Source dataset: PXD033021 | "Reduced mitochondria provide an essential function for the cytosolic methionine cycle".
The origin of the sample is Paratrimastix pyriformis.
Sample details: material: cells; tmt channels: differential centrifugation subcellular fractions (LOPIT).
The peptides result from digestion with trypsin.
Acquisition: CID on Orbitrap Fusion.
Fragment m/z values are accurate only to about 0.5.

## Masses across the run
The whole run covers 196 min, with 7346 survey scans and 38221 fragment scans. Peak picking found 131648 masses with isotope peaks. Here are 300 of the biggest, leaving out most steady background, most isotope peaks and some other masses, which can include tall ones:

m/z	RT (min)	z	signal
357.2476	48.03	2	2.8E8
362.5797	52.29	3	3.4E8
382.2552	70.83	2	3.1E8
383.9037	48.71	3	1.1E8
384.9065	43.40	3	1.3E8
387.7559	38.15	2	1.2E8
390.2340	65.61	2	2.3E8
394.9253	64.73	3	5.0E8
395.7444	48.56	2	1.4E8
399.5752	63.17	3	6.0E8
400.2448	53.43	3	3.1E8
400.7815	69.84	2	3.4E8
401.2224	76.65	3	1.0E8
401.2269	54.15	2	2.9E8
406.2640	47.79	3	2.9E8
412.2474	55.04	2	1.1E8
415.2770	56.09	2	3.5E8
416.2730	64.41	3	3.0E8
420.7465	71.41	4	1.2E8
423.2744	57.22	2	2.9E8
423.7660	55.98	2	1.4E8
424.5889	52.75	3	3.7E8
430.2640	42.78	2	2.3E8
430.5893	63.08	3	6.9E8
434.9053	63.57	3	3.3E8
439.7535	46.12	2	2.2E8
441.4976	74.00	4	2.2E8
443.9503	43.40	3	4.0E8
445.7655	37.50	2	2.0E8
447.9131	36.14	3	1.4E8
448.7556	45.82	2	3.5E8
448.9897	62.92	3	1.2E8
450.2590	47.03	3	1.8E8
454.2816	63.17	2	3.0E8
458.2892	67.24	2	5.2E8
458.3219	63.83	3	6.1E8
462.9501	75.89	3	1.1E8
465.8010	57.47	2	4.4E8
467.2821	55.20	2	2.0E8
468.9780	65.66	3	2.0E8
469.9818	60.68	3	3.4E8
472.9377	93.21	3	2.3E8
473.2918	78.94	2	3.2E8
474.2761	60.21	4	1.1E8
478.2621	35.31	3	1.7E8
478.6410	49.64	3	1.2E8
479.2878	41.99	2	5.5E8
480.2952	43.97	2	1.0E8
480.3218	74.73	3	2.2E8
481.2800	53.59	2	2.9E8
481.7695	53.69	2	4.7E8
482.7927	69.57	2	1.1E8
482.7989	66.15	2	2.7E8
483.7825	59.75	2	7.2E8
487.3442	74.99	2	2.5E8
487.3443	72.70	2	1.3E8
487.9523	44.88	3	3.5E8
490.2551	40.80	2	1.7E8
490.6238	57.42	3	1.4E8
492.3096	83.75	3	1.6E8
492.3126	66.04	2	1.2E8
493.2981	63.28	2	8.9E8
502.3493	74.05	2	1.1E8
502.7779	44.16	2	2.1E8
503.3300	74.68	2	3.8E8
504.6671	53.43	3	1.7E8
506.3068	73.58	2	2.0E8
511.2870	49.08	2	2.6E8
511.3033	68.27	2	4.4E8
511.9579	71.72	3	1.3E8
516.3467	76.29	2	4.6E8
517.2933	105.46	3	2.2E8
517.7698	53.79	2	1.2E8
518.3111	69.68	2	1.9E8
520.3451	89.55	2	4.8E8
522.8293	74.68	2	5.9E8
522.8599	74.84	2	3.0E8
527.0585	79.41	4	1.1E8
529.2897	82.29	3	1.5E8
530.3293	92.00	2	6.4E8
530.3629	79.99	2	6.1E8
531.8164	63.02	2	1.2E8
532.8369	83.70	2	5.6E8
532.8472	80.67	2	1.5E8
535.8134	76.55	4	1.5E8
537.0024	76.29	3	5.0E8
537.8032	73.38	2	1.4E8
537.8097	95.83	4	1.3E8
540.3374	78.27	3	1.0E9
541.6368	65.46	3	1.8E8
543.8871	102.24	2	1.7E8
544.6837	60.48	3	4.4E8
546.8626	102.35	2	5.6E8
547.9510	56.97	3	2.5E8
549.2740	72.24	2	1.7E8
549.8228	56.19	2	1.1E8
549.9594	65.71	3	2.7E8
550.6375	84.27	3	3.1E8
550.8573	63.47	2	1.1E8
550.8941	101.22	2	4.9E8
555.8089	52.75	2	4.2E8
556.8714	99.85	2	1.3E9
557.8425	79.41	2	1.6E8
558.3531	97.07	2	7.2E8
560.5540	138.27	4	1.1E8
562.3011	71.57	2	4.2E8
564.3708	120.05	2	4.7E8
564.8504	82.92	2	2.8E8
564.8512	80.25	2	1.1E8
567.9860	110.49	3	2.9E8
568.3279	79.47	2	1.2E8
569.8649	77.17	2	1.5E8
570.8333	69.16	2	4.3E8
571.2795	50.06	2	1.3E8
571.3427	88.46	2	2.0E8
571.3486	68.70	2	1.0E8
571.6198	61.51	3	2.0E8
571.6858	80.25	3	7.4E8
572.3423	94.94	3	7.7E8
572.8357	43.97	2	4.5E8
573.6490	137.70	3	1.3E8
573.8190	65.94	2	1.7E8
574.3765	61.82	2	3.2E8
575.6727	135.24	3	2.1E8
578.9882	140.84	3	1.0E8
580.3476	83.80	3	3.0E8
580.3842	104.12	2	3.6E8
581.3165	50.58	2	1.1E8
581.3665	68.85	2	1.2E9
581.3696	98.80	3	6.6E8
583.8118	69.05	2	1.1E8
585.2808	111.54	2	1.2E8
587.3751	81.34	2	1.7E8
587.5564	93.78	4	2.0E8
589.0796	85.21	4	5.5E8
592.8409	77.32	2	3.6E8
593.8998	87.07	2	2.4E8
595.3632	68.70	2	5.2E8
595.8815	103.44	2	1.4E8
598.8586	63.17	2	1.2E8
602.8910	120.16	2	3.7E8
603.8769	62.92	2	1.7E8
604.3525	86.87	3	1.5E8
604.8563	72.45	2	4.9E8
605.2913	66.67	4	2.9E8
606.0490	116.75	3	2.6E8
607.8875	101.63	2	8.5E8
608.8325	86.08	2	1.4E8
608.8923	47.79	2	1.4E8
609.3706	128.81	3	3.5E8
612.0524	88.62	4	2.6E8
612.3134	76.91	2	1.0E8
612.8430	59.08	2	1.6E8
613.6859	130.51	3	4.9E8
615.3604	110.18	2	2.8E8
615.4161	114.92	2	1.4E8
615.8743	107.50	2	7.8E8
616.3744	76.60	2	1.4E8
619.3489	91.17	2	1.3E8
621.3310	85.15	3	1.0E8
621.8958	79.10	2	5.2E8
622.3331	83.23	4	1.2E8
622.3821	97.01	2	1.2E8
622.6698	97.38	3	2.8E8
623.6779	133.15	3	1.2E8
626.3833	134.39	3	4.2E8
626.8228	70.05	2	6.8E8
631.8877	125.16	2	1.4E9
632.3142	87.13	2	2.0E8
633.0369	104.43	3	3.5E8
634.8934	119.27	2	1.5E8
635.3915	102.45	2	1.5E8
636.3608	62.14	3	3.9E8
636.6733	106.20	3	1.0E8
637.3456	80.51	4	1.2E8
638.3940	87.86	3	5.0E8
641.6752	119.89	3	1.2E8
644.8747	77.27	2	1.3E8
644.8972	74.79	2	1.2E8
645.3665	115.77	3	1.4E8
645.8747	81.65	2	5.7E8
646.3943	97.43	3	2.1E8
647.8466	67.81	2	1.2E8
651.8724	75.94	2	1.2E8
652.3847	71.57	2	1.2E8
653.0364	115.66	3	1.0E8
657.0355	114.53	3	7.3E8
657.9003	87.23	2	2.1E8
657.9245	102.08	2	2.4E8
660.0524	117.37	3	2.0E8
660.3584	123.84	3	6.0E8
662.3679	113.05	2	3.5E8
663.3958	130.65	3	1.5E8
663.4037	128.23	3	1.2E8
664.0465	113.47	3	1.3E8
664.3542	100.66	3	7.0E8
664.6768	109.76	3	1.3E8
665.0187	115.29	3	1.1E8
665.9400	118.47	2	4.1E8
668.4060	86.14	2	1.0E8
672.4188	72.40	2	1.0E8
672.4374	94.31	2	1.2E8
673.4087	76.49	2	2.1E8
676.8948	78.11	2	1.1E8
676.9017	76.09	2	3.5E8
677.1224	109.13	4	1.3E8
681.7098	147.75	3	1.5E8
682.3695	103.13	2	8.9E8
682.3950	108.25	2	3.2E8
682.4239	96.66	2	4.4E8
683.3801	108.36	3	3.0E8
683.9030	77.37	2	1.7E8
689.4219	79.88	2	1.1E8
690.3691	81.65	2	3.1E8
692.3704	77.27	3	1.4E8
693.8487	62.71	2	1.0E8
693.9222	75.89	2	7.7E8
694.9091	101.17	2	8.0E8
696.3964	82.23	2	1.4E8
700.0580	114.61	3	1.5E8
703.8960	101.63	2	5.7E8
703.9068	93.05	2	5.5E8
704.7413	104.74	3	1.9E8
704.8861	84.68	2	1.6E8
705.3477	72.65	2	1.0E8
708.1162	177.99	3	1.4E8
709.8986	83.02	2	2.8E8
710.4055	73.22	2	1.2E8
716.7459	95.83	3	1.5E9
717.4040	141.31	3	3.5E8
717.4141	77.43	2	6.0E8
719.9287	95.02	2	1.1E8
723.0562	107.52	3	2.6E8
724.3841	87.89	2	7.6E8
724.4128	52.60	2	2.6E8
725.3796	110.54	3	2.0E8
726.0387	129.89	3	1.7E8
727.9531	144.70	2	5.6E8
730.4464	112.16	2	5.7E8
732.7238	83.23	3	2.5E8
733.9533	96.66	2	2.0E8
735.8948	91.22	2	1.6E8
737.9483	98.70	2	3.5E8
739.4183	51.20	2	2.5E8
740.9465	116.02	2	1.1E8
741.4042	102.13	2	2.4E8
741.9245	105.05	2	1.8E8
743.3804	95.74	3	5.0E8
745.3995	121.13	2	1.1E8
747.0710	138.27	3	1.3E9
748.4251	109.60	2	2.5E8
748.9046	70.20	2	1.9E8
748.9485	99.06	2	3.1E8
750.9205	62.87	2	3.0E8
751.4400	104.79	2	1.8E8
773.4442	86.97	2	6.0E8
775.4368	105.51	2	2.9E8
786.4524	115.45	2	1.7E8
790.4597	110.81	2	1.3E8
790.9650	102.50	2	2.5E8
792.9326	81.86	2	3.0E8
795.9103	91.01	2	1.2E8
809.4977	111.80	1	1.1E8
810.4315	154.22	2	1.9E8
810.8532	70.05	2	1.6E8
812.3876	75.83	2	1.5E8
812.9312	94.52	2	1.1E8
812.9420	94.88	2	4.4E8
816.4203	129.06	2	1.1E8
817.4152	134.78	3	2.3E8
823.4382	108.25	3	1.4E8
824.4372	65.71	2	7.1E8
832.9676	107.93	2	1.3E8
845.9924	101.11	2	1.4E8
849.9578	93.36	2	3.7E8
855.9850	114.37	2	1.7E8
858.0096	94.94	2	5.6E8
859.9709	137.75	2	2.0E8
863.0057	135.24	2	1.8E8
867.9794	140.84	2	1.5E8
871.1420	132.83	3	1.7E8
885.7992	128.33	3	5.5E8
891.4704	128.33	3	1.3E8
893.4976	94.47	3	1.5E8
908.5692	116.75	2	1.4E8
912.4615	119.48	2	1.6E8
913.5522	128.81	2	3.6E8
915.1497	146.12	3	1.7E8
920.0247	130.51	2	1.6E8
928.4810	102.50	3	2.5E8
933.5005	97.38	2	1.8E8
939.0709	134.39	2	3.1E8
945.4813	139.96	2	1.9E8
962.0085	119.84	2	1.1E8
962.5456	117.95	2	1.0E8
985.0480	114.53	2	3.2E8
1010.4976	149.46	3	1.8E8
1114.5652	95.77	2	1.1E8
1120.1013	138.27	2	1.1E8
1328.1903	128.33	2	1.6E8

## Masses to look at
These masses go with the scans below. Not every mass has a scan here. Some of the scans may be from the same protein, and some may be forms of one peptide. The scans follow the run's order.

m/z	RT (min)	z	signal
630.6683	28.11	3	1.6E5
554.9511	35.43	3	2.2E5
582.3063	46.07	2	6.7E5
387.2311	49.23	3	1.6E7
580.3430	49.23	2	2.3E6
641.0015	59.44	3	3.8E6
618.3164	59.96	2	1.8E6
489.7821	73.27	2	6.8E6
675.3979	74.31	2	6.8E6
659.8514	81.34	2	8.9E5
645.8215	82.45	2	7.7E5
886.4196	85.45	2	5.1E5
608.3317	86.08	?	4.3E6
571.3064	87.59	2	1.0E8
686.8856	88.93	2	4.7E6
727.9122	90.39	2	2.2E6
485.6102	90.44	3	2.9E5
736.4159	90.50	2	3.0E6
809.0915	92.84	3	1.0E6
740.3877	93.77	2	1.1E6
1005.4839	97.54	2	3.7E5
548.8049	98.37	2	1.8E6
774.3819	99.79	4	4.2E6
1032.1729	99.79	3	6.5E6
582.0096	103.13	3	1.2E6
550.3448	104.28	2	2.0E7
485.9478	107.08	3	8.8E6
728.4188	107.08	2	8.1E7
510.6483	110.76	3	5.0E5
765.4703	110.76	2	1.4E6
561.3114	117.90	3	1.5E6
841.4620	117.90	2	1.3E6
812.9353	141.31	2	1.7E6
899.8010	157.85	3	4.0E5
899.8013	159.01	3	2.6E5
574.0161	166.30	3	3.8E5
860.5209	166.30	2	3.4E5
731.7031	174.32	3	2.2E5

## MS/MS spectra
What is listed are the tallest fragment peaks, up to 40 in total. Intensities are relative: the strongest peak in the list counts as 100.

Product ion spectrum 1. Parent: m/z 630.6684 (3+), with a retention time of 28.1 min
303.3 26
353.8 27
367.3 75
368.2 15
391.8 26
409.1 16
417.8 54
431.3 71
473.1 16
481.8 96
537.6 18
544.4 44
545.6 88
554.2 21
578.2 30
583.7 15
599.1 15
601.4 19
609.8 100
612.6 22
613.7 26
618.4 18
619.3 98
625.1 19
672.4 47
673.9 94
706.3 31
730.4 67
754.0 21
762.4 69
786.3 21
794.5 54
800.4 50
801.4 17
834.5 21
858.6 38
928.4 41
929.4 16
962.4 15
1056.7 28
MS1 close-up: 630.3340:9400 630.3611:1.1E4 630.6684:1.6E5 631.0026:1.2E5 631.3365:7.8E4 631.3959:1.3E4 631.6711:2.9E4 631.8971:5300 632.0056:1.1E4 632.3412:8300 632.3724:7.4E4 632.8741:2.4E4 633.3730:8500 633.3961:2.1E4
Marked peaks: y2 303.3, y3 431.3, y4 544.4, y5 672.4, y6 800.4, y7 928.4, y8 1056.7, y12++ 762.4, b1 367.3, b3 578.2, b4 706.3, b4++ 353.8, b5 834.5, b5++ 417.8, b6 962.4, b6++ 481.8, b7++ 545.6, b8++ 609.8, b9++ 673.9, b10++ 730.4, b11++ 794.5, b12++ 858.6, b1 M+1 368.2, y6 M+1 801.4, y7 M+1 929.4
Suggested sequence: (tmt)-HPNQQQQQQLQQR
Confidence in the match: almost certain, 99%

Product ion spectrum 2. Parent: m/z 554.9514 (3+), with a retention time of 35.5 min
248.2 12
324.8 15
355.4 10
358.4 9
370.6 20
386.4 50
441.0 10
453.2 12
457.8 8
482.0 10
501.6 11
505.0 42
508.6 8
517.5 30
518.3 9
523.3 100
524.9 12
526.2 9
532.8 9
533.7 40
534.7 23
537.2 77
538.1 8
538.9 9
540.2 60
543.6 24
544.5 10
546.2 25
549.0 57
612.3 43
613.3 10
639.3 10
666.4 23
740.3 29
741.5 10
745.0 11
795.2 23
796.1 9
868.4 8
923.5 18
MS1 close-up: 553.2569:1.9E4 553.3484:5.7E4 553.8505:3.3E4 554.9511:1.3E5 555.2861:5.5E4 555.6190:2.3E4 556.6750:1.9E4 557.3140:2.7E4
Marked peaks: y4 537.2, y5 666.4, y6 795.2, y7 923.5, y8++ 526.2, y10++ 639.3, b2 386.4, b5 740.3, b6 868.4, b11++ 745.0, b4 or b9++ 612.3, precursor-H2O+++ 549.0, y4 M+1 538.1, b5 M+1 741.5, y6 M+1 796.1
Suggested sequence: (tmt)-GVPEQQEQ(deam)PQHR
Confidence in the match: highly likely, 90%
Alternative assignments: (tmt)-GVPEQQEQPQ(deam)HR - less likely, 10%

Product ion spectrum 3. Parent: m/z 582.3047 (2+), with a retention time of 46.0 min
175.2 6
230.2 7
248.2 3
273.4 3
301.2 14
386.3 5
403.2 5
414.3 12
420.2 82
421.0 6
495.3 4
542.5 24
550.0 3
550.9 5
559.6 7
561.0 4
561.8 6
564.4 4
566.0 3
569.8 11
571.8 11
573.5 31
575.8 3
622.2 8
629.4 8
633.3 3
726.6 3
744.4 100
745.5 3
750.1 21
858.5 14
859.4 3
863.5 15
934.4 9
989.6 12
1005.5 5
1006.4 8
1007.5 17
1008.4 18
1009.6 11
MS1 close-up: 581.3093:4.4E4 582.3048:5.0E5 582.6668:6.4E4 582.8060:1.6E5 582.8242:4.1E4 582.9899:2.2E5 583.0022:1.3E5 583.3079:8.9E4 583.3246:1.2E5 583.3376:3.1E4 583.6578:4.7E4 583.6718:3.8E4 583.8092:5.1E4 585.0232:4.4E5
Marked peaks: y1 175.2, y3 420.2, y5 622.2, y7 863.5, b1 301.2, b2 414.3, b3 542.5, b4 629.4, b5 744.4, b6 858.5, b7 989.6, y3-NH3 403.2, b5-H2O 726.6, a1 273.4, a2 386.3, precursor-H2O++ 573.5, y3 M+1 421.0, b5 M+1 745.5, b6 M+1 859.4
Suggested sequence: (tmt)-ALQSDNMR
Confidence in the match: almost certain, 99%

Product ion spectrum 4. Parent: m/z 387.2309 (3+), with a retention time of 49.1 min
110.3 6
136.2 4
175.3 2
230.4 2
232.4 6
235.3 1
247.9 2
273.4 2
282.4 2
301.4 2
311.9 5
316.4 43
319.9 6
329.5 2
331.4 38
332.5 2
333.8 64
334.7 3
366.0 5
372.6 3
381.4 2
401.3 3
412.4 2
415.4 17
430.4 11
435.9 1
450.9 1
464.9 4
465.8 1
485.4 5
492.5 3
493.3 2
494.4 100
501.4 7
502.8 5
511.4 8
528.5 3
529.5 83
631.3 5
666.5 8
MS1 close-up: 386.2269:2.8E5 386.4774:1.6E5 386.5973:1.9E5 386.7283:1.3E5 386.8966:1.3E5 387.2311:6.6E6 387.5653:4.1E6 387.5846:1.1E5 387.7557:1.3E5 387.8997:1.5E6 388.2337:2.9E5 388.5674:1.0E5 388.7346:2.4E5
Marked peaks: y1 175.3, y2 232.4, y3 331.4, y4 494.4, y5 631.3, y5++ 316.4, y6++ 366.0, b2 430.4, b3 529.5, b4 666.5, b4++ 333.8, b5++ 415.4, b6++ 464.9, b3-H2O 511.4, a1 301.4, immonium H 110.3, immonium Y 136.2
Suggested sequence: (tmt)-VTVHYVGR
Confidence in the match: almost certain, 99%

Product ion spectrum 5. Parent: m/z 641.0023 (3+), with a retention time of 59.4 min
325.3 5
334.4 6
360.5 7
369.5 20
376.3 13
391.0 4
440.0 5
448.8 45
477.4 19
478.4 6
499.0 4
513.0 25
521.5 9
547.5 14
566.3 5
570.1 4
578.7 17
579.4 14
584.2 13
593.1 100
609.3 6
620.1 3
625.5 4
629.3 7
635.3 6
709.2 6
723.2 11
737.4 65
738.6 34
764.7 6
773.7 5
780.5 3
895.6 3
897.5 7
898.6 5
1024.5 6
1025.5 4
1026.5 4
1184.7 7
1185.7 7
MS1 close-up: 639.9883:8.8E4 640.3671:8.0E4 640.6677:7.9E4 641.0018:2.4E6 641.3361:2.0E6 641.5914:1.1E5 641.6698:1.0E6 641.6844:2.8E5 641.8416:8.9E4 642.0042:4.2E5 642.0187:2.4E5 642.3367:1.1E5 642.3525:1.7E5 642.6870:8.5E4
Marked peaks: y1 376.3, y2 477.4, y4 737.4, y4++ 369.5, y5 897.5, b3 566.3, b4++ 334.4, b5 780.5, b6 895.6, b7 1024.5, b7++ 513.0, b8 1184.7, b8++ 593.1, b10++ 723.2, b8-H2O++ or b8-NH3++ 584.2, y2 M+1 478.4, y4 M+1 738.6, y5 M+1 898.6, b7 M+1 1025.5, b8 M+1 1185.7
Suggested sequence: (tmt)-AQHTLDEC(cam)PYTK(tmt)
Confidence in the match: almost certain, 99%

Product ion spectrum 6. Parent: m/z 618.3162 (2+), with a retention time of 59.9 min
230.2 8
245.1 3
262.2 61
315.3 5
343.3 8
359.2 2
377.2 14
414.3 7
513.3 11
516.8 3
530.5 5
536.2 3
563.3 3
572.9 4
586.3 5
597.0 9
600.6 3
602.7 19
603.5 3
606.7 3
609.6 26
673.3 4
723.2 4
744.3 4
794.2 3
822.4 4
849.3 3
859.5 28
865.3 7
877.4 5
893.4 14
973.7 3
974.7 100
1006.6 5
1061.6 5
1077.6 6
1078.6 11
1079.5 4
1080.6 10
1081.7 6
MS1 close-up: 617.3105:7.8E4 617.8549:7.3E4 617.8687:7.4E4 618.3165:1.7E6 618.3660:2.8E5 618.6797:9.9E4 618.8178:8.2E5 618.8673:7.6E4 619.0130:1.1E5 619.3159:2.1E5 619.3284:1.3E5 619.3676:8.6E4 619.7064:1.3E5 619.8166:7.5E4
Marked peaks: y2 262.2, y3 377.2, y5 563.3, y6 723.2, y7 822.4, y8 893.4, b1 343.3, b2 414.3, b3 513.3, b4 673.3, b6 859.5, b7 974.7, b8 1061.6, y2-NH3 245.1, y3-H2O 359.2, a1 315.3, precursor-H2O++ 609.6
Suggested sequence: (tmt)-IAVC(cam)ADDSR
Confidence in the match: almost certain, 99%

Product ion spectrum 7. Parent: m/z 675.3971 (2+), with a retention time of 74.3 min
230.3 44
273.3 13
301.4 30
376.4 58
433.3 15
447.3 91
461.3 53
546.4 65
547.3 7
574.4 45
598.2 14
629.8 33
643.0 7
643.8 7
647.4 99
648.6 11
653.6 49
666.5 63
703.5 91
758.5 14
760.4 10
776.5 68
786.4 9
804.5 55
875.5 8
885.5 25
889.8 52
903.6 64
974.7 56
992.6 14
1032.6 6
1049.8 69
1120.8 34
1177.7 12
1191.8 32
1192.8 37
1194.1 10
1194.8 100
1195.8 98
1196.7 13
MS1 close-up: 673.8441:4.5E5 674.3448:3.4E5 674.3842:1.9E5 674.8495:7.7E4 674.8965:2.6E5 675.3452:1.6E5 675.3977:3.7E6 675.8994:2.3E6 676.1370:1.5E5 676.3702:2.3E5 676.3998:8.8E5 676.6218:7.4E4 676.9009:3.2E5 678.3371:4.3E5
Marked peaks: y1 376.4, y2 447.3, y4 647.4, y5 776.5, y6 889.8, y7 1049.8, b1 301.4, b2 461.3, b3 574.4, b4 703.5, b5 804.5, b6 903.6, b7 974.7, y5-H2O 758.5, y7-NH3 1032.6, b5-H2O 786.4, b6-H2O 885.5, a1 273.3, a2 433.3, a6 875.5, y3 or a3 546.4, precursor-H2O++ 666.5, y4 M+1 648.6
Suggested sequence: (tmt)-AC(cam)LETVAK(tmt)
Confidence in the match: almost certain, 99%

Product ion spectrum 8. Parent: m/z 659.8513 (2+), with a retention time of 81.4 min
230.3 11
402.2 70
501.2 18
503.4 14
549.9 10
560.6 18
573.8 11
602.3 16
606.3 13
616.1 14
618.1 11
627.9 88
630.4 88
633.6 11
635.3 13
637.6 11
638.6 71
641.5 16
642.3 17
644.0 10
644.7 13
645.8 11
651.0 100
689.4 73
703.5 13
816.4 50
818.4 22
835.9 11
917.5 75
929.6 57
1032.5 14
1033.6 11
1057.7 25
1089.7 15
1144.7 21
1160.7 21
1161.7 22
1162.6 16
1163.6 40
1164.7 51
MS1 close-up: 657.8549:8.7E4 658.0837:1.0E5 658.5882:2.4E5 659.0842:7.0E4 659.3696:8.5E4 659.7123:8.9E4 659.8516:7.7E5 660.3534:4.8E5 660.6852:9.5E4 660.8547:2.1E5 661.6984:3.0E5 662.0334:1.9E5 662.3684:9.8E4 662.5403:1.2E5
Marked peaks: y4 503.4, y5 689.4, y6 818.4, y7 917.5, y8 1032.5, b2 402.2, b3 501.2, b4 630.4, b5 816.4, b6 929.6, b7 1057.7, b8 1144.7, precursor-H2O++ 651.0, y8 M+1 1033.6
Suggested sequence: (tmt)-GDVEWIQSR
Confidence in the match: almost certain, 99%

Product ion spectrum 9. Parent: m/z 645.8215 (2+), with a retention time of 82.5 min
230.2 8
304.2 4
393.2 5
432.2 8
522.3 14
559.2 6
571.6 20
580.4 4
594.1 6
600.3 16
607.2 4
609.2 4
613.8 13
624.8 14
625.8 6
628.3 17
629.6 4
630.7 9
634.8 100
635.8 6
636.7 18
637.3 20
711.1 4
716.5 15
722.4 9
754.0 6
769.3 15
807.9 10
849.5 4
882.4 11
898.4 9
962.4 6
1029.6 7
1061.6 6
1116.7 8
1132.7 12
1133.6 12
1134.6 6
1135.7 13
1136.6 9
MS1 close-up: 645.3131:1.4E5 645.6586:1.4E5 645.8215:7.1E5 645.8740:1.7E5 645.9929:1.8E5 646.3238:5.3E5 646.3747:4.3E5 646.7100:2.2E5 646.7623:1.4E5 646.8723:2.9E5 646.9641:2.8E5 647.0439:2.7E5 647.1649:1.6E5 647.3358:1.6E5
Marked peaks: y6 769.3, y7 898.4, b1 393.2, b2 522.3, b3 609.2, b4 722.4, b5 882.4, b6 1029.6, b7 1116.7, precursor-H2O++ 636.7
Suggested sequence: (tmt)-YESLC(cam)FSR
Confidence in the match: almost certain, 98%

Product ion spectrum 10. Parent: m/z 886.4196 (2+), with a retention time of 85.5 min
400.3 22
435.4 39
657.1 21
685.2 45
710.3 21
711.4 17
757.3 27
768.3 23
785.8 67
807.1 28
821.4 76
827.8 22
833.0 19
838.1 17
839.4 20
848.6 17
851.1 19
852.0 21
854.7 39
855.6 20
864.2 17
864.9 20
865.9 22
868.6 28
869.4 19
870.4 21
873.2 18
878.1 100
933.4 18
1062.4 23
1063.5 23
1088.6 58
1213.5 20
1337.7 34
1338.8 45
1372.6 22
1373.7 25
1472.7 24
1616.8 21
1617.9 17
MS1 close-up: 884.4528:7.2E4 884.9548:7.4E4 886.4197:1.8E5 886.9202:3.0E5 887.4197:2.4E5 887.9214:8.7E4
Marked peaks: y3 435.4, y5 710.3, y6 839.4, y11 1372.6, b2 400.3, b7 933.4, b8 1062.4, b10 1337.7, b5-H2O 757.3
Suggested sequence: (tmt)-AVC(cam)TNSAEC(cam)DIFR
Confidence in the match: highly likely, 90%

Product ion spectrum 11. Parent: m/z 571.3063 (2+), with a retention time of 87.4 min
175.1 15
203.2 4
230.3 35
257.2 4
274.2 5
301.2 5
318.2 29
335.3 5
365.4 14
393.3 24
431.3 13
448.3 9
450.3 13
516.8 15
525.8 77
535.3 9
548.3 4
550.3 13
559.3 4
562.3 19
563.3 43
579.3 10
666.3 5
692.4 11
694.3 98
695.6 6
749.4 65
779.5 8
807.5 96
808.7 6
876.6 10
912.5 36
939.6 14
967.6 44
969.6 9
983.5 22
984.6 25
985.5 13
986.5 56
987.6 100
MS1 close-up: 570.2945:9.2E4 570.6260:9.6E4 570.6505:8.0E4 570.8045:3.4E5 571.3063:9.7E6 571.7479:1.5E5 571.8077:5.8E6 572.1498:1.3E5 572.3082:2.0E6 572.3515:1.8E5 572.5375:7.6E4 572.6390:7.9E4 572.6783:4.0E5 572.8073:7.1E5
Marked peaks: y1 175.1, y2 335.3, y3 448.3, y4 579.3, y5 692.4, y6 749.4, b1 393.3, b2 450.3, b3 563.3, b4 694.3, b5 807.5, b6 967.6, y2-NH3 318.2, y3-NH3 431.3, a1 365.4, a3 535.3, a4 666.3, a5 779.5, b5 M+1 808.7
Suggested sequence: (tmt)-YGLMLC(cam)R
Confidence in the match: almost certain, 99%

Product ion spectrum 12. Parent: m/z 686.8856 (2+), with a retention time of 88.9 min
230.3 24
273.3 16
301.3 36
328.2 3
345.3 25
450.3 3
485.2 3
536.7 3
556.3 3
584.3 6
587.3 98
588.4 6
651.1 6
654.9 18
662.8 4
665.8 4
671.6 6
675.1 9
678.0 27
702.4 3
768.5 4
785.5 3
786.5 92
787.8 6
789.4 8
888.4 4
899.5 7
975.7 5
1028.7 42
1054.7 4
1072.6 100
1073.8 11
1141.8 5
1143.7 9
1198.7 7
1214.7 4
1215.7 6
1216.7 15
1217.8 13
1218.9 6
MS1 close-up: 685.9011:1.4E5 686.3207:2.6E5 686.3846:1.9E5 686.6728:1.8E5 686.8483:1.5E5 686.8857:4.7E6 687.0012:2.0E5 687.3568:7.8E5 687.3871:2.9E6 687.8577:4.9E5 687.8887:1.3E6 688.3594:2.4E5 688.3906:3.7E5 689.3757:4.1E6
Marked peaks: y3 345.3, y5 587.3, y6 702.4, y7 789.4, y8 888.4, y9 975.7, y10 1072.6, y10++ 536.7, b1 301.3, b3 485.2, b4 584.3, b5 671.6, b6 786.5, b7 899.5, b8 1028.7, b9 1141.8, b10 1198.7, y3-NH3 328.2, y10-H2O 1054.7, b6-H2O 768.5, a1 273.3, a4 556.3, precursor-H2O++ 678.0, y5 M+1 588.4, y10 M+1 1073.8
Suggested sequence: (tmt)-APSVSDIEIGR
Confidence in the match: almost certain, 99%

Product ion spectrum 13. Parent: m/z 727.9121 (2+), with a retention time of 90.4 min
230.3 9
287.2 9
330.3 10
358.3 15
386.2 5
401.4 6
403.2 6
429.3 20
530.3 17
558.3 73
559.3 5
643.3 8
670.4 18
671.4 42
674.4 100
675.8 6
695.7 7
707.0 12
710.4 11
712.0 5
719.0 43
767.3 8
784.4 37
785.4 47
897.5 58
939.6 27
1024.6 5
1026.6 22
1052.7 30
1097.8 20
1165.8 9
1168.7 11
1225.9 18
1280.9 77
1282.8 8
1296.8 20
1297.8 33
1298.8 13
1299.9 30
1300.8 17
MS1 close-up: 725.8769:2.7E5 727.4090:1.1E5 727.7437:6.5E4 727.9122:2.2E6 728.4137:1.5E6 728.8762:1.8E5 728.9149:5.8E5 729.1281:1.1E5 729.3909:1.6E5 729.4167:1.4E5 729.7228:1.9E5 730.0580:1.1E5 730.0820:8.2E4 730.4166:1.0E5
Marked peaks: y3 403.2, y6 670.4, y8 784.4, y9 897.5, y10 1026.6, y11 1097.8, y12 1168.7, b1 287.2, b2 358.3, b3 429.3, b4 558.3, b5 671.4, b7 785.4, b9 939.6, b10 1052.7, b11 1165.8, b12 1280.9, y3-NH3 386.2, a2 330.3, a3 401.4, a4 530.3, a5 643.3, a10 1024.6, b6-H2O or y7-NH3 710.4, precursor-H2O++ 719.0, b4 M+1 559.3
Suggested sequence: (tmt)-GAAELGGPGILDR
Confidence in the match: almost certain, 99%

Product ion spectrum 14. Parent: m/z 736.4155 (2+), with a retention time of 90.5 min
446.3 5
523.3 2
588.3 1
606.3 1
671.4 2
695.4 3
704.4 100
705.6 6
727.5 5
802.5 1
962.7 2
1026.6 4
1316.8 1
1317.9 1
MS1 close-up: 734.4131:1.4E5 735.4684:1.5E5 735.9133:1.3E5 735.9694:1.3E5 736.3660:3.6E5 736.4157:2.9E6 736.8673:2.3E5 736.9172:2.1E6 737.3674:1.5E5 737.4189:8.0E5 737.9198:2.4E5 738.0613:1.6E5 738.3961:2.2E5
Marked peaks: y2 523.3, y7 1026.6, b2 446.3, b4 588.3, b6 802.5, b5-H2O 671.4, precursor-H2O++ 727.5
Suggested sequence: (tmt)-TDAATLM(ox)FK(tmt)
Confidence in the match: highly likely, 90%

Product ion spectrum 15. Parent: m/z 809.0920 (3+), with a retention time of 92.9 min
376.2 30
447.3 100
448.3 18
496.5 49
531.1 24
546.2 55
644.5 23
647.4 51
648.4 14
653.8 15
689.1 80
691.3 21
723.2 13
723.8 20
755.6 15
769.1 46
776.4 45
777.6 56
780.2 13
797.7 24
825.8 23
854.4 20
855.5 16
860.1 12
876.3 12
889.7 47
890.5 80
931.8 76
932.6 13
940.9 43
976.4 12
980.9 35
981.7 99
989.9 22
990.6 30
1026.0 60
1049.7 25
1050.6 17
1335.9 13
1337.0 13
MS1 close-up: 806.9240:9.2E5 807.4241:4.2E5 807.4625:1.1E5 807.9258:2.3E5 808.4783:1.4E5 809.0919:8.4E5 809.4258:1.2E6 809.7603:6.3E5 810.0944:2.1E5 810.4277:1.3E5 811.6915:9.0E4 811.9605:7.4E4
Against scan 7, this peptide measures about 1075.47 Da heavier. Shared peaks include scan 7's y1, y2, y4, y5 and y7.
Marked peaks: y1 376.2, y2 447.3, y4 647.4, y5 776.4, y7 1049.7, b4 691.3, b5 854.4, b6++ 496.5, b9++ 653.8, b10++ 689.1, b11++ 769.1, b12++ 825.8, b14++ 940.9, b15++ 989.9, b16++ 1026.0, b9-H2O++ 644.5, b15-H2O++ 980.9, y3 or b7++ 546.2, b13++ or y6 889.7, y2 M+1 448.3, y4 M+1 648.4, y7 M+1 1050.6
Suggested sequence: (tmt)-QGFEYHVTNAC(cam)LETVAK(tmt)
Confidence in the match: almost certain, 99%

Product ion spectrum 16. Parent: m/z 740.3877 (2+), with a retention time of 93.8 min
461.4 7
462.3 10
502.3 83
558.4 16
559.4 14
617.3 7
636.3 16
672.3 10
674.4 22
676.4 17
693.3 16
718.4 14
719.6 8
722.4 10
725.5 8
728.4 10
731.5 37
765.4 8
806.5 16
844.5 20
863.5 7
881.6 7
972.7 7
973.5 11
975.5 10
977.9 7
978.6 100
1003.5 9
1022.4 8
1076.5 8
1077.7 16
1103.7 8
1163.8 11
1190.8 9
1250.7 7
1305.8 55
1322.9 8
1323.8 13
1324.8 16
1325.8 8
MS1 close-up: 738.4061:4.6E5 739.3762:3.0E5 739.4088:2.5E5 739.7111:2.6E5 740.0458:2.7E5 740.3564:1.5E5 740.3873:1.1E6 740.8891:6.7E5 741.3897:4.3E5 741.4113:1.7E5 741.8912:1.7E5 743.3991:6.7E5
Marked peaks: y4 502.3, y5 617.3, y6 674.4, y8 844.5, y9 975.5, y10 1076.5, y11 1163.8, b4 636.3, b5 693.3, b6 806.5, b7 863.5, b8 978.6, b9 1077.7, b10 1190.8, b11 1305.8, precursor-H2O++ 731.5
Suggested sequence: (tmt)-SSTMGLGDVIDR
Confidence in the match: almost certain, 99%

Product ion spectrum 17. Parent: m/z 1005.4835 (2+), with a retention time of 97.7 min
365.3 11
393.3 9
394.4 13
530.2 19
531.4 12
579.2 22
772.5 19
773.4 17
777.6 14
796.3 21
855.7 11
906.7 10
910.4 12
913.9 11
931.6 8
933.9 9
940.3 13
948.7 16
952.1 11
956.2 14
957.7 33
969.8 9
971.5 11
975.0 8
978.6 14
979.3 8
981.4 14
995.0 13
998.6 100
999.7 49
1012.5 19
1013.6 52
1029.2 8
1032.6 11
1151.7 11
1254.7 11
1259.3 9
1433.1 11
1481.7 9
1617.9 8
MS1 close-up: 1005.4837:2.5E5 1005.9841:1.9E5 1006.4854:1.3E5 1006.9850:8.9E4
Marked peaks: y4 530.2, y6 772.5, y8 998.6, y13 1617.9, b1 393.3, b2 579.2, b4 796.3, b6 1012.5, a1 365.3, y8 M+1 999.7
Suggested sequence: (tmt)-YWGC(cam)TDPELEQQVR
Confidence in the match: highly likely, 90%

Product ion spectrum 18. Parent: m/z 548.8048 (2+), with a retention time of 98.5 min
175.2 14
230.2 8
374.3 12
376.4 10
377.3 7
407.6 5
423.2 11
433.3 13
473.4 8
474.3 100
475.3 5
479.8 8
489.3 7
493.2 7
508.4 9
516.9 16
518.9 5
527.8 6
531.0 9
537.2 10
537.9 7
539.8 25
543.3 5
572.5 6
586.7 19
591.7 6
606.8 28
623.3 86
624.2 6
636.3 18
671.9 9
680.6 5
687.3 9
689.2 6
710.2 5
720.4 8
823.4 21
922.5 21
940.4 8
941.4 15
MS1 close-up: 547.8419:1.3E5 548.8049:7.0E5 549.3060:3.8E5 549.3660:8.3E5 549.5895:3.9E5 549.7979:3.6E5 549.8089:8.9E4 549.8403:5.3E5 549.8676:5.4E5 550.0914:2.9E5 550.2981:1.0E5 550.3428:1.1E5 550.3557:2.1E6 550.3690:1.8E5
Marked peaks: y1 175.2, y4 474.3, y6 720.4, b1 377.3, b2 508.4, b3 623.3, b4 710.2, b5 823.4, b6 922.5, precursor-H2O++ 539.8, y4 M+1 475.3, b3 M+1 624.2
Suggested sequence: (tmt)-FMDSLVR
Confidence in the match: almost certain, 99%

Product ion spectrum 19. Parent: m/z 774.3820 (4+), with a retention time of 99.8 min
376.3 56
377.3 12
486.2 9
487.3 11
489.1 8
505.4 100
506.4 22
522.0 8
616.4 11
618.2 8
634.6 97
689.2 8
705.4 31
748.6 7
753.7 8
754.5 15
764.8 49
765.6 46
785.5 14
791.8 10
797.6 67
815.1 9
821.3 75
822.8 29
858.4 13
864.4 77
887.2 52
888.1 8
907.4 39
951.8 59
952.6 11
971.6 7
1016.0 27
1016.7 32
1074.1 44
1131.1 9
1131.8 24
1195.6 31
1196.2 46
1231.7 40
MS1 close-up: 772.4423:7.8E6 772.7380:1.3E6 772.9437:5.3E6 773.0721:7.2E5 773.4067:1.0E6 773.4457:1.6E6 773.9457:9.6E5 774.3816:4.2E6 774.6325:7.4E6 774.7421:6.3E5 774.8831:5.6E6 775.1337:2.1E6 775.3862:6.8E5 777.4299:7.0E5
Marked peaks: y1 376.3, y2 505.4, y3 634.6, y4 705.4, b5 785.5, b7 971.6, b8++ 522.0, b11++ 822.8, b12++ 887.2, b13++ 951.8, b14++ 1016.0, b16++ 1131.1, b17++ 1195.6, y2-H2O 487.3, y3-H2O 616.4, y1 M+1 377.3, y2 M+1 506.4
Suggested sequence: (tmt)-LAELEGEAEK(tmt)DEEEDDEAEEK(tmt)
Confidence in the match: almost certain, 99%

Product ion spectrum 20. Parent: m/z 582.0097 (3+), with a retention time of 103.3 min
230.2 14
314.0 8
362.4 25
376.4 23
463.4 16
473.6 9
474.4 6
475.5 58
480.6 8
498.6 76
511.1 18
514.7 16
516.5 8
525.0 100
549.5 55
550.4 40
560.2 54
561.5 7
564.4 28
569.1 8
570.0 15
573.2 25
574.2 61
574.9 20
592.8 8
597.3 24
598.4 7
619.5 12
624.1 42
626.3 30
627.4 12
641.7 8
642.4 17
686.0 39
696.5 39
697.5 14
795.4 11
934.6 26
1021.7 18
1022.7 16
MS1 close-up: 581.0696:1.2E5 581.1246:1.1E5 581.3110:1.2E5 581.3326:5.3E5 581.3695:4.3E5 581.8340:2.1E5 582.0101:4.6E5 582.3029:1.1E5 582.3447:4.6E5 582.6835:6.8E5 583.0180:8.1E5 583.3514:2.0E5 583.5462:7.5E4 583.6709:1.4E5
Marked peaks: y4 498.6, y5 597.3, y6 696.5, y7 795.4, y9 1021.7, y10++ 560.2, b4 626.3, b4++ 314.0, b5++ 362.4, b7++ 475.5, b8++ 525.0, b9++ 574.2, y12++ or b10++ 624.1, b4 M+1 627.4, y6 M+1 697.5
Suggested sequence: (tmt)-HMAGPPEVVVPILR
Confidence in the match: almost certain, 99%

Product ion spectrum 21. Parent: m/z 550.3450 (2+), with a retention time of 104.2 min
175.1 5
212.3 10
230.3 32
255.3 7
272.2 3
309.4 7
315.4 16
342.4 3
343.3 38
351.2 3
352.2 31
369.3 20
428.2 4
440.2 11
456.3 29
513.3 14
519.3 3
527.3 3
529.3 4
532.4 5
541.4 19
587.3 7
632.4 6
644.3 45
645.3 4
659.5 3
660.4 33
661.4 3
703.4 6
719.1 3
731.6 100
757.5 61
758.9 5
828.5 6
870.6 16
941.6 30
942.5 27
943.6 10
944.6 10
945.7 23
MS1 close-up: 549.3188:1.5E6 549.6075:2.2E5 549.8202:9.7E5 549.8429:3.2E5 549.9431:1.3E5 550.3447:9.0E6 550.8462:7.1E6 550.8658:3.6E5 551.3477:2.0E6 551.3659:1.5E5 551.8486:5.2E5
Marked peaks: y1 175.1, y2 272.2, y3 369.3, y4 440.2, y5 587.3, y6 644.3, y7 757.5, b1 343.3, b2 456.3, b3 513.3, b4 660.4, b5 731.6, b6 828.5, y3-H2O 351.2, y3-NH3 352.2, a1 315.4, a2 428.2, a4 632.4, a5 703.4, precursor-H2O++ 541.4, y6 M+1 645.3, b4 M+1 661.4
Suggested sequence: (tmt)-LLGFAPPR
Confidence in the match: almost certain, 99%

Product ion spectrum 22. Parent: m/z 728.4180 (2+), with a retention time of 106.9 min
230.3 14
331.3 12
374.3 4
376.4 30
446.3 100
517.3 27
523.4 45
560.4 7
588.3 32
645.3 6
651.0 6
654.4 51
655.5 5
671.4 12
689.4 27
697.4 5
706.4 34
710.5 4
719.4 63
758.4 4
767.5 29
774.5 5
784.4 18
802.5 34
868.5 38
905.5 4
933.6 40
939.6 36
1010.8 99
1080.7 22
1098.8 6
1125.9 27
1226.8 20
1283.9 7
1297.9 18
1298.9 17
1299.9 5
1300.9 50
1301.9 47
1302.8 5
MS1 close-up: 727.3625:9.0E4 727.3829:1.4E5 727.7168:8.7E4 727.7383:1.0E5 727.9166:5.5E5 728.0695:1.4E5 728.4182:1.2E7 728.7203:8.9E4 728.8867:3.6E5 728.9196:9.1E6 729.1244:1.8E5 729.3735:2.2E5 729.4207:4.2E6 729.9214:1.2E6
Relative to scan 14, this peptide measures about 15.99 Da lighter. The peaks in common include that scan's b2, b4, b6 and y2. Moved by the same mass: that scan's y7 to 1010.8.
Marked peaks: y1 376.4, y2 523.4, y3 654.4, y4 767.5, y5 868.5, y6 939.6, y7 1010.8, b1 331.3, b2 446.3, b3 517.3, b4 588.3, b5 689.4, b6 802.5, b7 933.6, b8 1080.7, b5-H2O 671.4, b6-H2O 784.4, a4 560.4, a6 774.5, a7 905.5, precursor-H2O++ 719.4, y3 M+1 655.5
Suggested sequence: (tmt)-TDAATLMFK(tmt)
Confidence in the match: almost certain, 99%

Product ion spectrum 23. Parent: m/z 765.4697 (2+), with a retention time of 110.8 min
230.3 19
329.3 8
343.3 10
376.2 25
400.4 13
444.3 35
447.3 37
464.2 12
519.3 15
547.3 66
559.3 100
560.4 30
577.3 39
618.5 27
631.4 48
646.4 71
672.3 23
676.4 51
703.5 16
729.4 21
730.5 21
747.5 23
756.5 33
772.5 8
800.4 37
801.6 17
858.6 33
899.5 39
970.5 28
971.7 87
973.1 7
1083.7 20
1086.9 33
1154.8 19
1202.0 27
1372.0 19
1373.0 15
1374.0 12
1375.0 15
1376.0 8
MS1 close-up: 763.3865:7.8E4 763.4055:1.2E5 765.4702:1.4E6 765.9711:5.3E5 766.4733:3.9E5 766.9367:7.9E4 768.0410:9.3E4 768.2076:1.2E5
Marked peaks: y1 376.2, y2 447.3, y4 631.4, y5 730.5, y6 801.6, y7 858.6, y8 971.7, y9 1086.9, b1 329.3, b2 444.3, b3 559.3, b4 672.3, b5 729.4, b6 800.4, b7 899.5, b8 970.5, b9 1083.7, precursor-H2O++ 756.5
Suggested sequence: (tmt)-VDDLGAVAIAK(tmt)
Confidence in the match: almost certain, 99%

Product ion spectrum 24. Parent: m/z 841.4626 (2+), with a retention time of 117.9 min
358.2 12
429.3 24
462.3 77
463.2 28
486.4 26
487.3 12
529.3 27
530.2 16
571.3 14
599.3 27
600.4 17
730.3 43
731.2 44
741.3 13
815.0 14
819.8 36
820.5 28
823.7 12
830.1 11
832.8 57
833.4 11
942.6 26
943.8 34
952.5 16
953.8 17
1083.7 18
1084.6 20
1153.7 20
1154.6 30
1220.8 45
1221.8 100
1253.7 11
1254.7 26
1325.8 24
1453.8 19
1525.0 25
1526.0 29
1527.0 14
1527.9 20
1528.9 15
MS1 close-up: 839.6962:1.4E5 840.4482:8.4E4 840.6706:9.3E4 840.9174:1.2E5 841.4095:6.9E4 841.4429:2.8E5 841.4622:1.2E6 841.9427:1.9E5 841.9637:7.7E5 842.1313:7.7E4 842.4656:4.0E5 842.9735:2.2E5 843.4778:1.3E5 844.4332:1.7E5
Marked peaks: y4 462.3, y8 952.5, y9 1083.7, y11 1253.7, b2 358.2, b3 429.3, b4 486.4, b5 599.3, b6 730.3, b8 942.6, b10 1220.8, a5 571.3, precursor-H2O++ 832.8, y4 M+1 463.2
Suggested sequence: (tmt)-GAAGIMLVYDSTVR
Confidence in the match: almost certain, 99%

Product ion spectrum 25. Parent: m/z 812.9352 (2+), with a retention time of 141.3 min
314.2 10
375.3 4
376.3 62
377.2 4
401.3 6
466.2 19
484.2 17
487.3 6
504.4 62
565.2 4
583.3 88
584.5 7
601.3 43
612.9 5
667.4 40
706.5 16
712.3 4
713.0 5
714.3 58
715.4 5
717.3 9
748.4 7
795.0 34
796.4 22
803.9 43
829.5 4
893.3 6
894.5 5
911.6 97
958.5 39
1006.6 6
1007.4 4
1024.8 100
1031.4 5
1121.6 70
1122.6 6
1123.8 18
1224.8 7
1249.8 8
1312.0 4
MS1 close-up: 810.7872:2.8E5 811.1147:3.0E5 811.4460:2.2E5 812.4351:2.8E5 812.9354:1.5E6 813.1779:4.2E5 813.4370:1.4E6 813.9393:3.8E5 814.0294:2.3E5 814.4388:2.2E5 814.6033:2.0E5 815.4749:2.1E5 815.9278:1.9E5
Marked peaks: y1 376.3, y2 504.4, y3 667.4, y4 796.4, y5 911.6, y6 1024.8, y7 1123.8, y8 1224.8, y8++ 612.9, y10++ 713.0, y11++ 748.4, b3 314.2, b4 401.3, b6 601.3, b7 714.3, b8 829.5, b9 958.5, b10 1121.6, b11 1249.8, y2-NH3 487.3, y6-H2O 1006.6, b5-H2O 484.2, b6-H2O 583.3, precursor-H2O++ 803.9, y1 M+1 377.2, b6-H2O M+1 584.5, b7 M+1 715.4, y6-H2O M+1 1007.4, b10 M+1 1122.6
Suggested sequence: (ac)-SALSTVLDEYQK(tmt)
Confidence in the match: almost certain, 99%

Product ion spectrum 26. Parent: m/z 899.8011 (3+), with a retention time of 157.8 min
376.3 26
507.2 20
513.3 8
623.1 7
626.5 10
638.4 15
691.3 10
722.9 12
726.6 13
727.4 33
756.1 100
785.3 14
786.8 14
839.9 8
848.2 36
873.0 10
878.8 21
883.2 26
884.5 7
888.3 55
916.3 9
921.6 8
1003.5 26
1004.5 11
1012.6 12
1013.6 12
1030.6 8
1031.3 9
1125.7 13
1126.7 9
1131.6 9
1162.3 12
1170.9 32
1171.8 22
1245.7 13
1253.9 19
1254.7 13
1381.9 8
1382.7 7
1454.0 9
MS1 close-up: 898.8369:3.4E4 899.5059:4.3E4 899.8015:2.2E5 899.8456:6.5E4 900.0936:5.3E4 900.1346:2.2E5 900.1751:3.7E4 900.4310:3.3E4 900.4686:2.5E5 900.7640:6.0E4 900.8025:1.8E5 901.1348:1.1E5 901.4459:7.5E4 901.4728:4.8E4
Marked peaks: y1 376.3, y3 638.4, y4 785.3, y6 1003.5, y7 1131.6, y8 1245.7, y8++ 623.1, y10++ 722.9, y11++ 786.8, b3 513.3, b4 626.5, b7 1012.6, b8 1125.7, b9 1253.9, b10 1381.9, b10++ 691.3, b13++ 848.2, b16++ 1030.6, y6 M+1 1004.5, b8 M+1 1126.7, b10 M+1 1382.7
Suggested sequence: (tmt)-IAVIEQELQQANQSMM(ox)MMK(tmt)
Confidence in the match: highly likely, 90%
Alternative assignments: (tmt)-IAVIEQELQQANQSM(ox)MMMK(tmt) - less likely, 5%

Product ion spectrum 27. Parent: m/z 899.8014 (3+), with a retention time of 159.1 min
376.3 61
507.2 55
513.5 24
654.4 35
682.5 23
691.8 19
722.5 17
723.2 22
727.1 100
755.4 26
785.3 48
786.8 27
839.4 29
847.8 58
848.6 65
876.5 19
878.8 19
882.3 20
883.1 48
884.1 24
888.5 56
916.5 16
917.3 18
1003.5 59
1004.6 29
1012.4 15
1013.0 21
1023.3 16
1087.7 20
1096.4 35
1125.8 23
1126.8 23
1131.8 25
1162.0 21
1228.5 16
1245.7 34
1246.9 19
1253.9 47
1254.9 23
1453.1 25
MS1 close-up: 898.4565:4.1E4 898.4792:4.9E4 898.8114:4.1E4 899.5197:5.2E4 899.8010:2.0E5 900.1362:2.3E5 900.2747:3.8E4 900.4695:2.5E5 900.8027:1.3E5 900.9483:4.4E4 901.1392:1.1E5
Same precursor as scan 26. A modification may sit on another residue here, which would move the fragments between the two sites. Shared peaks include scan 26's b13++, y1, y4, y6, y7, y8, y10++ and y11++.
Marked peaks: y1 376.3, y2 507.2, y3 654.4, y4 785.3, y5 916.5, y6 1003.5, y7 1131.8, y8 1245.7, y10++ 723.2, y11++ 786.8, b3 513.5, b5 755.4, b8 1125.8, b9 1253.9, b10++ 691.8, b11 1453.1, b11++ 727.1, b13++ 847.8, b17++ 1096.4, b18++ 1162.0, y8-NH3 1228.5, b10-H2O++ 682.5, y6 M+1 1004.6, b9 M+1 1254.9
Suggested sequence: (tmt)-IAVIEQELQQANQSMMM(ox)MK(tmt)
Confidence in the match: highly likely, 85%
Alternative assignments: (tmt)-IAVIEQELQQANQSMM(ox)MMK(tmt) - less likely, 5%

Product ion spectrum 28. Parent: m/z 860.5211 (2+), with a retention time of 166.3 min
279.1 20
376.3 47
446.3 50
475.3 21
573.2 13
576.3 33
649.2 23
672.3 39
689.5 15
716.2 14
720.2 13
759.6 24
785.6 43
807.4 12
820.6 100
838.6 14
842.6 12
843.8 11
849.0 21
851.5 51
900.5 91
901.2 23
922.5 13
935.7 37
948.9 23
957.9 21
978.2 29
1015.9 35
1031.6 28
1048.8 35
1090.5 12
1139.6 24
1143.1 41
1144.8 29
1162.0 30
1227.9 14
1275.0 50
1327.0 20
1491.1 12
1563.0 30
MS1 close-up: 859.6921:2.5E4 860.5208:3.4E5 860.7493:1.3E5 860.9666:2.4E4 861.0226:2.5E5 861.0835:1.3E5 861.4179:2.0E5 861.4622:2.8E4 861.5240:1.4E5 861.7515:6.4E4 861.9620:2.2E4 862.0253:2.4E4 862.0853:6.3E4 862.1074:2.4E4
Marked peaks: y1 376.3, y2 475.3, y3 576.3, y4 689.5, y5 820.6, y6 935.7, y7 1048.8, y8 1162.0, y9 1275.0, b2 446.3, b4 672.3, b5 785.6, b6 900.5, b7 1031.6, b8 1144.8, b9-H2O 1227.9, b10-H2O 1327.0, precursor-H2O++ 851.5
Suggested sequence: (tmt)-TDLLLDMLTVK(tmt)
Confidence in the match: almost certain, 99%

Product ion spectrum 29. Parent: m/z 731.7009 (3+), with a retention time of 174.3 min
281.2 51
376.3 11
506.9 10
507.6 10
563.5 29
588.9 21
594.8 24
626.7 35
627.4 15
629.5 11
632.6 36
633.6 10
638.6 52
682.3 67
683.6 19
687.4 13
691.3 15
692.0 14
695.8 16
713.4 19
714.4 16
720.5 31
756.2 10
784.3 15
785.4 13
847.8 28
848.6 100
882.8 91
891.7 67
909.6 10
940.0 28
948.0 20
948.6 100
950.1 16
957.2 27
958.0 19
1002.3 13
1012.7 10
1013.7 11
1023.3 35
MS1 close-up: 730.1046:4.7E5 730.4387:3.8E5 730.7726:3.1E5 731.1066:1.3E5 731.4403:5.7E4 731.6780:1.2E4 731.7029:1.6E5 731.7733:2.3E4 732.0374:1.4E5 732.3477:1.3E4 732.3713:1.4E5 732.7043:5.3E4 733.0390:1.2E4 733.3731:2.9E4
Against scan 26, the neutral mass is about 504.30 Da lighter. The peaks in common include that scan's b4 and b7. Shifted by that mass: that scan's y4 to 281.2 (y2 here).
Marked peaks: y2 281.2, b4 626.7, b7 1012.7, b8++ 563.5, b12++ 784.3, b14++ 891.7, b15++ 957.2, b14-H2O++ 882.8, b16-H2O++ 1013.7, y5 or b9++ 627.4
Suggested sequence: (tmt)-IAVIEQELQQANQSMMM
Confidence in the match: more likely than not, 75%

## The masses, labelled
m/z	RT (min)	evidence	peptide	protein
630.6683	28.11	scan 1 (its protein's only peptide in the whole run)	(tmt)-HPNQQQQQQLQQR	DDE Tnp4 domain-containing protein (A0ABQ8UMU0) (rests on one peptide)
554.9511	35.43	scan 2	(tmt)-GVPEQQEQ(deam)PQHR (site uncertain)	40S ribosomal protein S20 (A0ABQ8UUI0)
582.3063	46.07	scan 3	(tmt)-ALQSDNMR	Importin subunit alpha-2 (A0ABQ8UQL1)
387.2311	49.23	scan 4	(tmt)-VTVHYVGR	peptidylprolyl isomerase (A0ABQ8USL5)
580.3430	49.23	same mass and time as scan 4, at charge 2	(tmt)-VTVHYVGR	peptidylprolyl isomerase (A0ABQ8USL5)
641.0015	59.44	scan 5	(tmt)-AQHTLDEC(cam)PYTK(tmt)	Protein transport protein SEC23 (A0ABQ8UL90)
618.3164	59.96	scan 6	(tmt)-IAVC(cam)ADDSR	Cilia- and flagella-associated protein 43 (A0ABQ8UL20)
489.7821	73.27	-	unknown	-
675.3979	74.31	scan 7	(tmt)-AC(cam)LETVAK(tmt)	peptidylprolyl isomerase (A0ABQ8USL5)
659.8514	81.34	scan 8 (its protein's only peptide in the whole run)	(tmt)-GDVEWIQSR	N-glycosylase/DNA lyase (A0ABQ8UPA4) (rests on one peptide)
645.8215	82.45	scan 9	(tmt)-YESLC(cam)FSR	Cilia- and flagella-associated protein 43 (A0ABQ8UL20)
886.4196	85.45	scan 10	(tmt)-AVC(cam)TNSAEC(cam)DIFR	Vint domain-containing protein (A0ABQ8UNB4)
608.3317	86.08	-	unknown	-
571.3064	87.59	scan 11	(tmt)-YGLMLC(cam)R	Importin subunit alpha-2 (A0ABQ8UQL1)
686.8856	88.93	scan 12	(tmt)-APSVSDIEIGR	Protein transport protein SEC23 (A0ABQ8UL90)
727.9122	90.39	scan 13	(tmt)-GAAELGGPGILDR	Cilia- and flagella-associated protein 43 (A0ABQ8UL20)
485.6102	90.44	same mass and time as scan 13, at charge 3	(tmt)-GAAELGGPGILDR	Cilia- and flagella-associated protein 43 (A0ABQ8UL20)
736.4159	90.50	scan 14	(tmt)-TDAATLM(ox)FK(tmt)	peptidylprolyl isomerase (A0ABQ8USL5)
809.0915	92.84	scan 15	(tmt)-QGFEYHVTNAC(cam)LETVAK(tmt)	peptidylprolyl isomerase (A0ABQ8USL5)
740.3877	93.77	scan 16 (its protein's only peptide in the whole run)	(tmt)-SSTMGLGDVIDR	PPM-type phosphatase domain-containing protein (A0ABQ8UMV2) (rests on one peptide)
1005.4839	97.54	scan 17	(tmt)-YWGC(cam)TDPELEQQVR	Vint domain-containing protein (A0ABQ8UNB4)
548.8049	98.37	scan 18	(tmt)-FMDSLVR	Protein transport protein SEC23 (A0ABQ8UL90)
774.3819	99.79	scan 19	(tmt)-LAELEGEAEK(tmt)DEEEDDEAEEK(tmt)	peptidylprolyl isomerase (A0ABQ8USL5)
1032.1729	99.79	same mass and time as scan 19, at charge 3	(tmt)-LAELEGEAEK(tmt)DEEEDDEAEEK(tmt)	peptidylprolyl isomerase (A0ABQ8USL5)
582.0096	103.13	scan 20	(tmt)-HMAGPPEVVVPILR	Importin subunit alpha-2 (A0ABQ8UQL1)
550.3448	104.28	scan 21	(tmt)-LLGFAPPR	Calcium load-activated calcium channel (A0ABQ8UKJ5)
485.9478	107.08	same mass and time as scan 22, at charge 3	(tmt)-TDAATLMFK(tmt)	peptidylprolyl isomerase (A0ABQ8USL5)
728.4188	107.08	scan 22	(tmt)-TDAATLMFK(tmt)	peptidylprolyl isomerase (A0ABQ8USL5)
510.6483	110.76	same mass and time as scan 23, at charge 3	(tmt)-VDDLGAVAIAK(tmt)	Leucine rich repeat only protein 3 (A0ABQ8UB57)
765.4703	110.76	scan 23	(tmt)-VDDLGAVAIAK(tmt)	Leucine rich repeat only protein 3 (A0ABQ8UB57)
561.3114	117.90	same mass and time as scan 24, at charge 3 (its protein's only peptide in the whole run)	(tmt)-GAAGIMLVYDSTVR	Ras-related protein RAB1BV (A0ABQ8UM17) (rests on one peptide)
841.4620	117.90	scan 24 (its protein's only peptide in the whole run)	(tmt)-GAAGIMLVYDSTVR	Ras-related protein RAB1BV (A0ABQ8UM17) (rests on one peptide)
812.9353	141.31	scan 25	(ac)-SALSTVLDEYQK(tmt)	Leucine rich repeat only protein 3 (A0ABQ8UB57)
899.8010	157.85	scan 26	(tmt)-IAVIEQELQQANQSMM(ox)MMK(tmt) (site uncertain)	Calcium load-activated calcium channel (A0ABQ8UKJ5)
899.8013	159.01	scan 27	(tmt)-IAVIEQELQQANQSMMM(ox)MK(tmt) (site uncertain)	Calcium load-activated calcium channel (A0ABQ8UKJ5)
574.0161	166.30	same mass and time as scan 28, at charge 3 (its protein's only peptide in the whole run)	(tmt)-TDLLLDMLTVK(tmt)	Uncharacterized protein (A0ABQ8UQF7) (rests on one peptide)
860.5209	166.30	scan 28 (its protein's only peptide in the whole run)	(tmt)-TDLLLDMLTVK(tmt)	Uncharacterized protein (A0ABQ8UQF7) (rests on one peptide)
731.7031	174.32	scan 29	(tmt)-IAVIEQELQQANQSMMM (uncertain)	Calcium load-activated calcium channel (A0ABQ8UKJ5), if the peptide is right

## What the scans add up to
- Scans 3, 11 and 20: 3 peptides of Importin subunit alpha-2 (PAPYR_2964, A0ABQ8UQL1). These scans cover residues 32-38, 216-223 and 258-271 of its 534 residues.
- Scans 4, 7, 14, 15, 19 and 22: 5 peptides of peptidylprolyl isomerase (PAPYR_4128, A0ABQ8USL5). These scans cover residues 269-294, 374-394 and 576-583 of its 656 residues.
- Scans 5, 12 and 18: 3 peptides of Protein transport protein SEC23 (PAPYR_4049, A0ABQ8UL90). These scans cover residues 292-303, 405-415 and 722-728 of its 732 residues.
- Scans 6, 9 and 13: 3 peptides of Cilia- and flagella-associated protein 43 (PAPYR_3957, A0ABQ8UL20). These scans cover residues 46-53, 542-550 and 1564-1576 of its 1936 residues.
- Scans 10 and 17: 2 peptides of Vint domain-containing protein (PAPYR_4023, A0ABQ8UNB4). These scans cover residues 47-59 and 260-273 of its 470 residues.
- Scans 21, 26 and 27: 2 peptides of Calcium load-activated calcium channel (PAPYR_5230, A0ABQ8UKJ5). These scans cover residues 66-84 and 158-165 of its 180 residues. Scan 29 may belong here too.
- Scans 23 and 25: 2 peptides of Leucine rich repeat only protein 3 (PAPYR_9388, A0ABQ8UB57). These scans cover residues 2-13 and 282-292 of its 377 residues.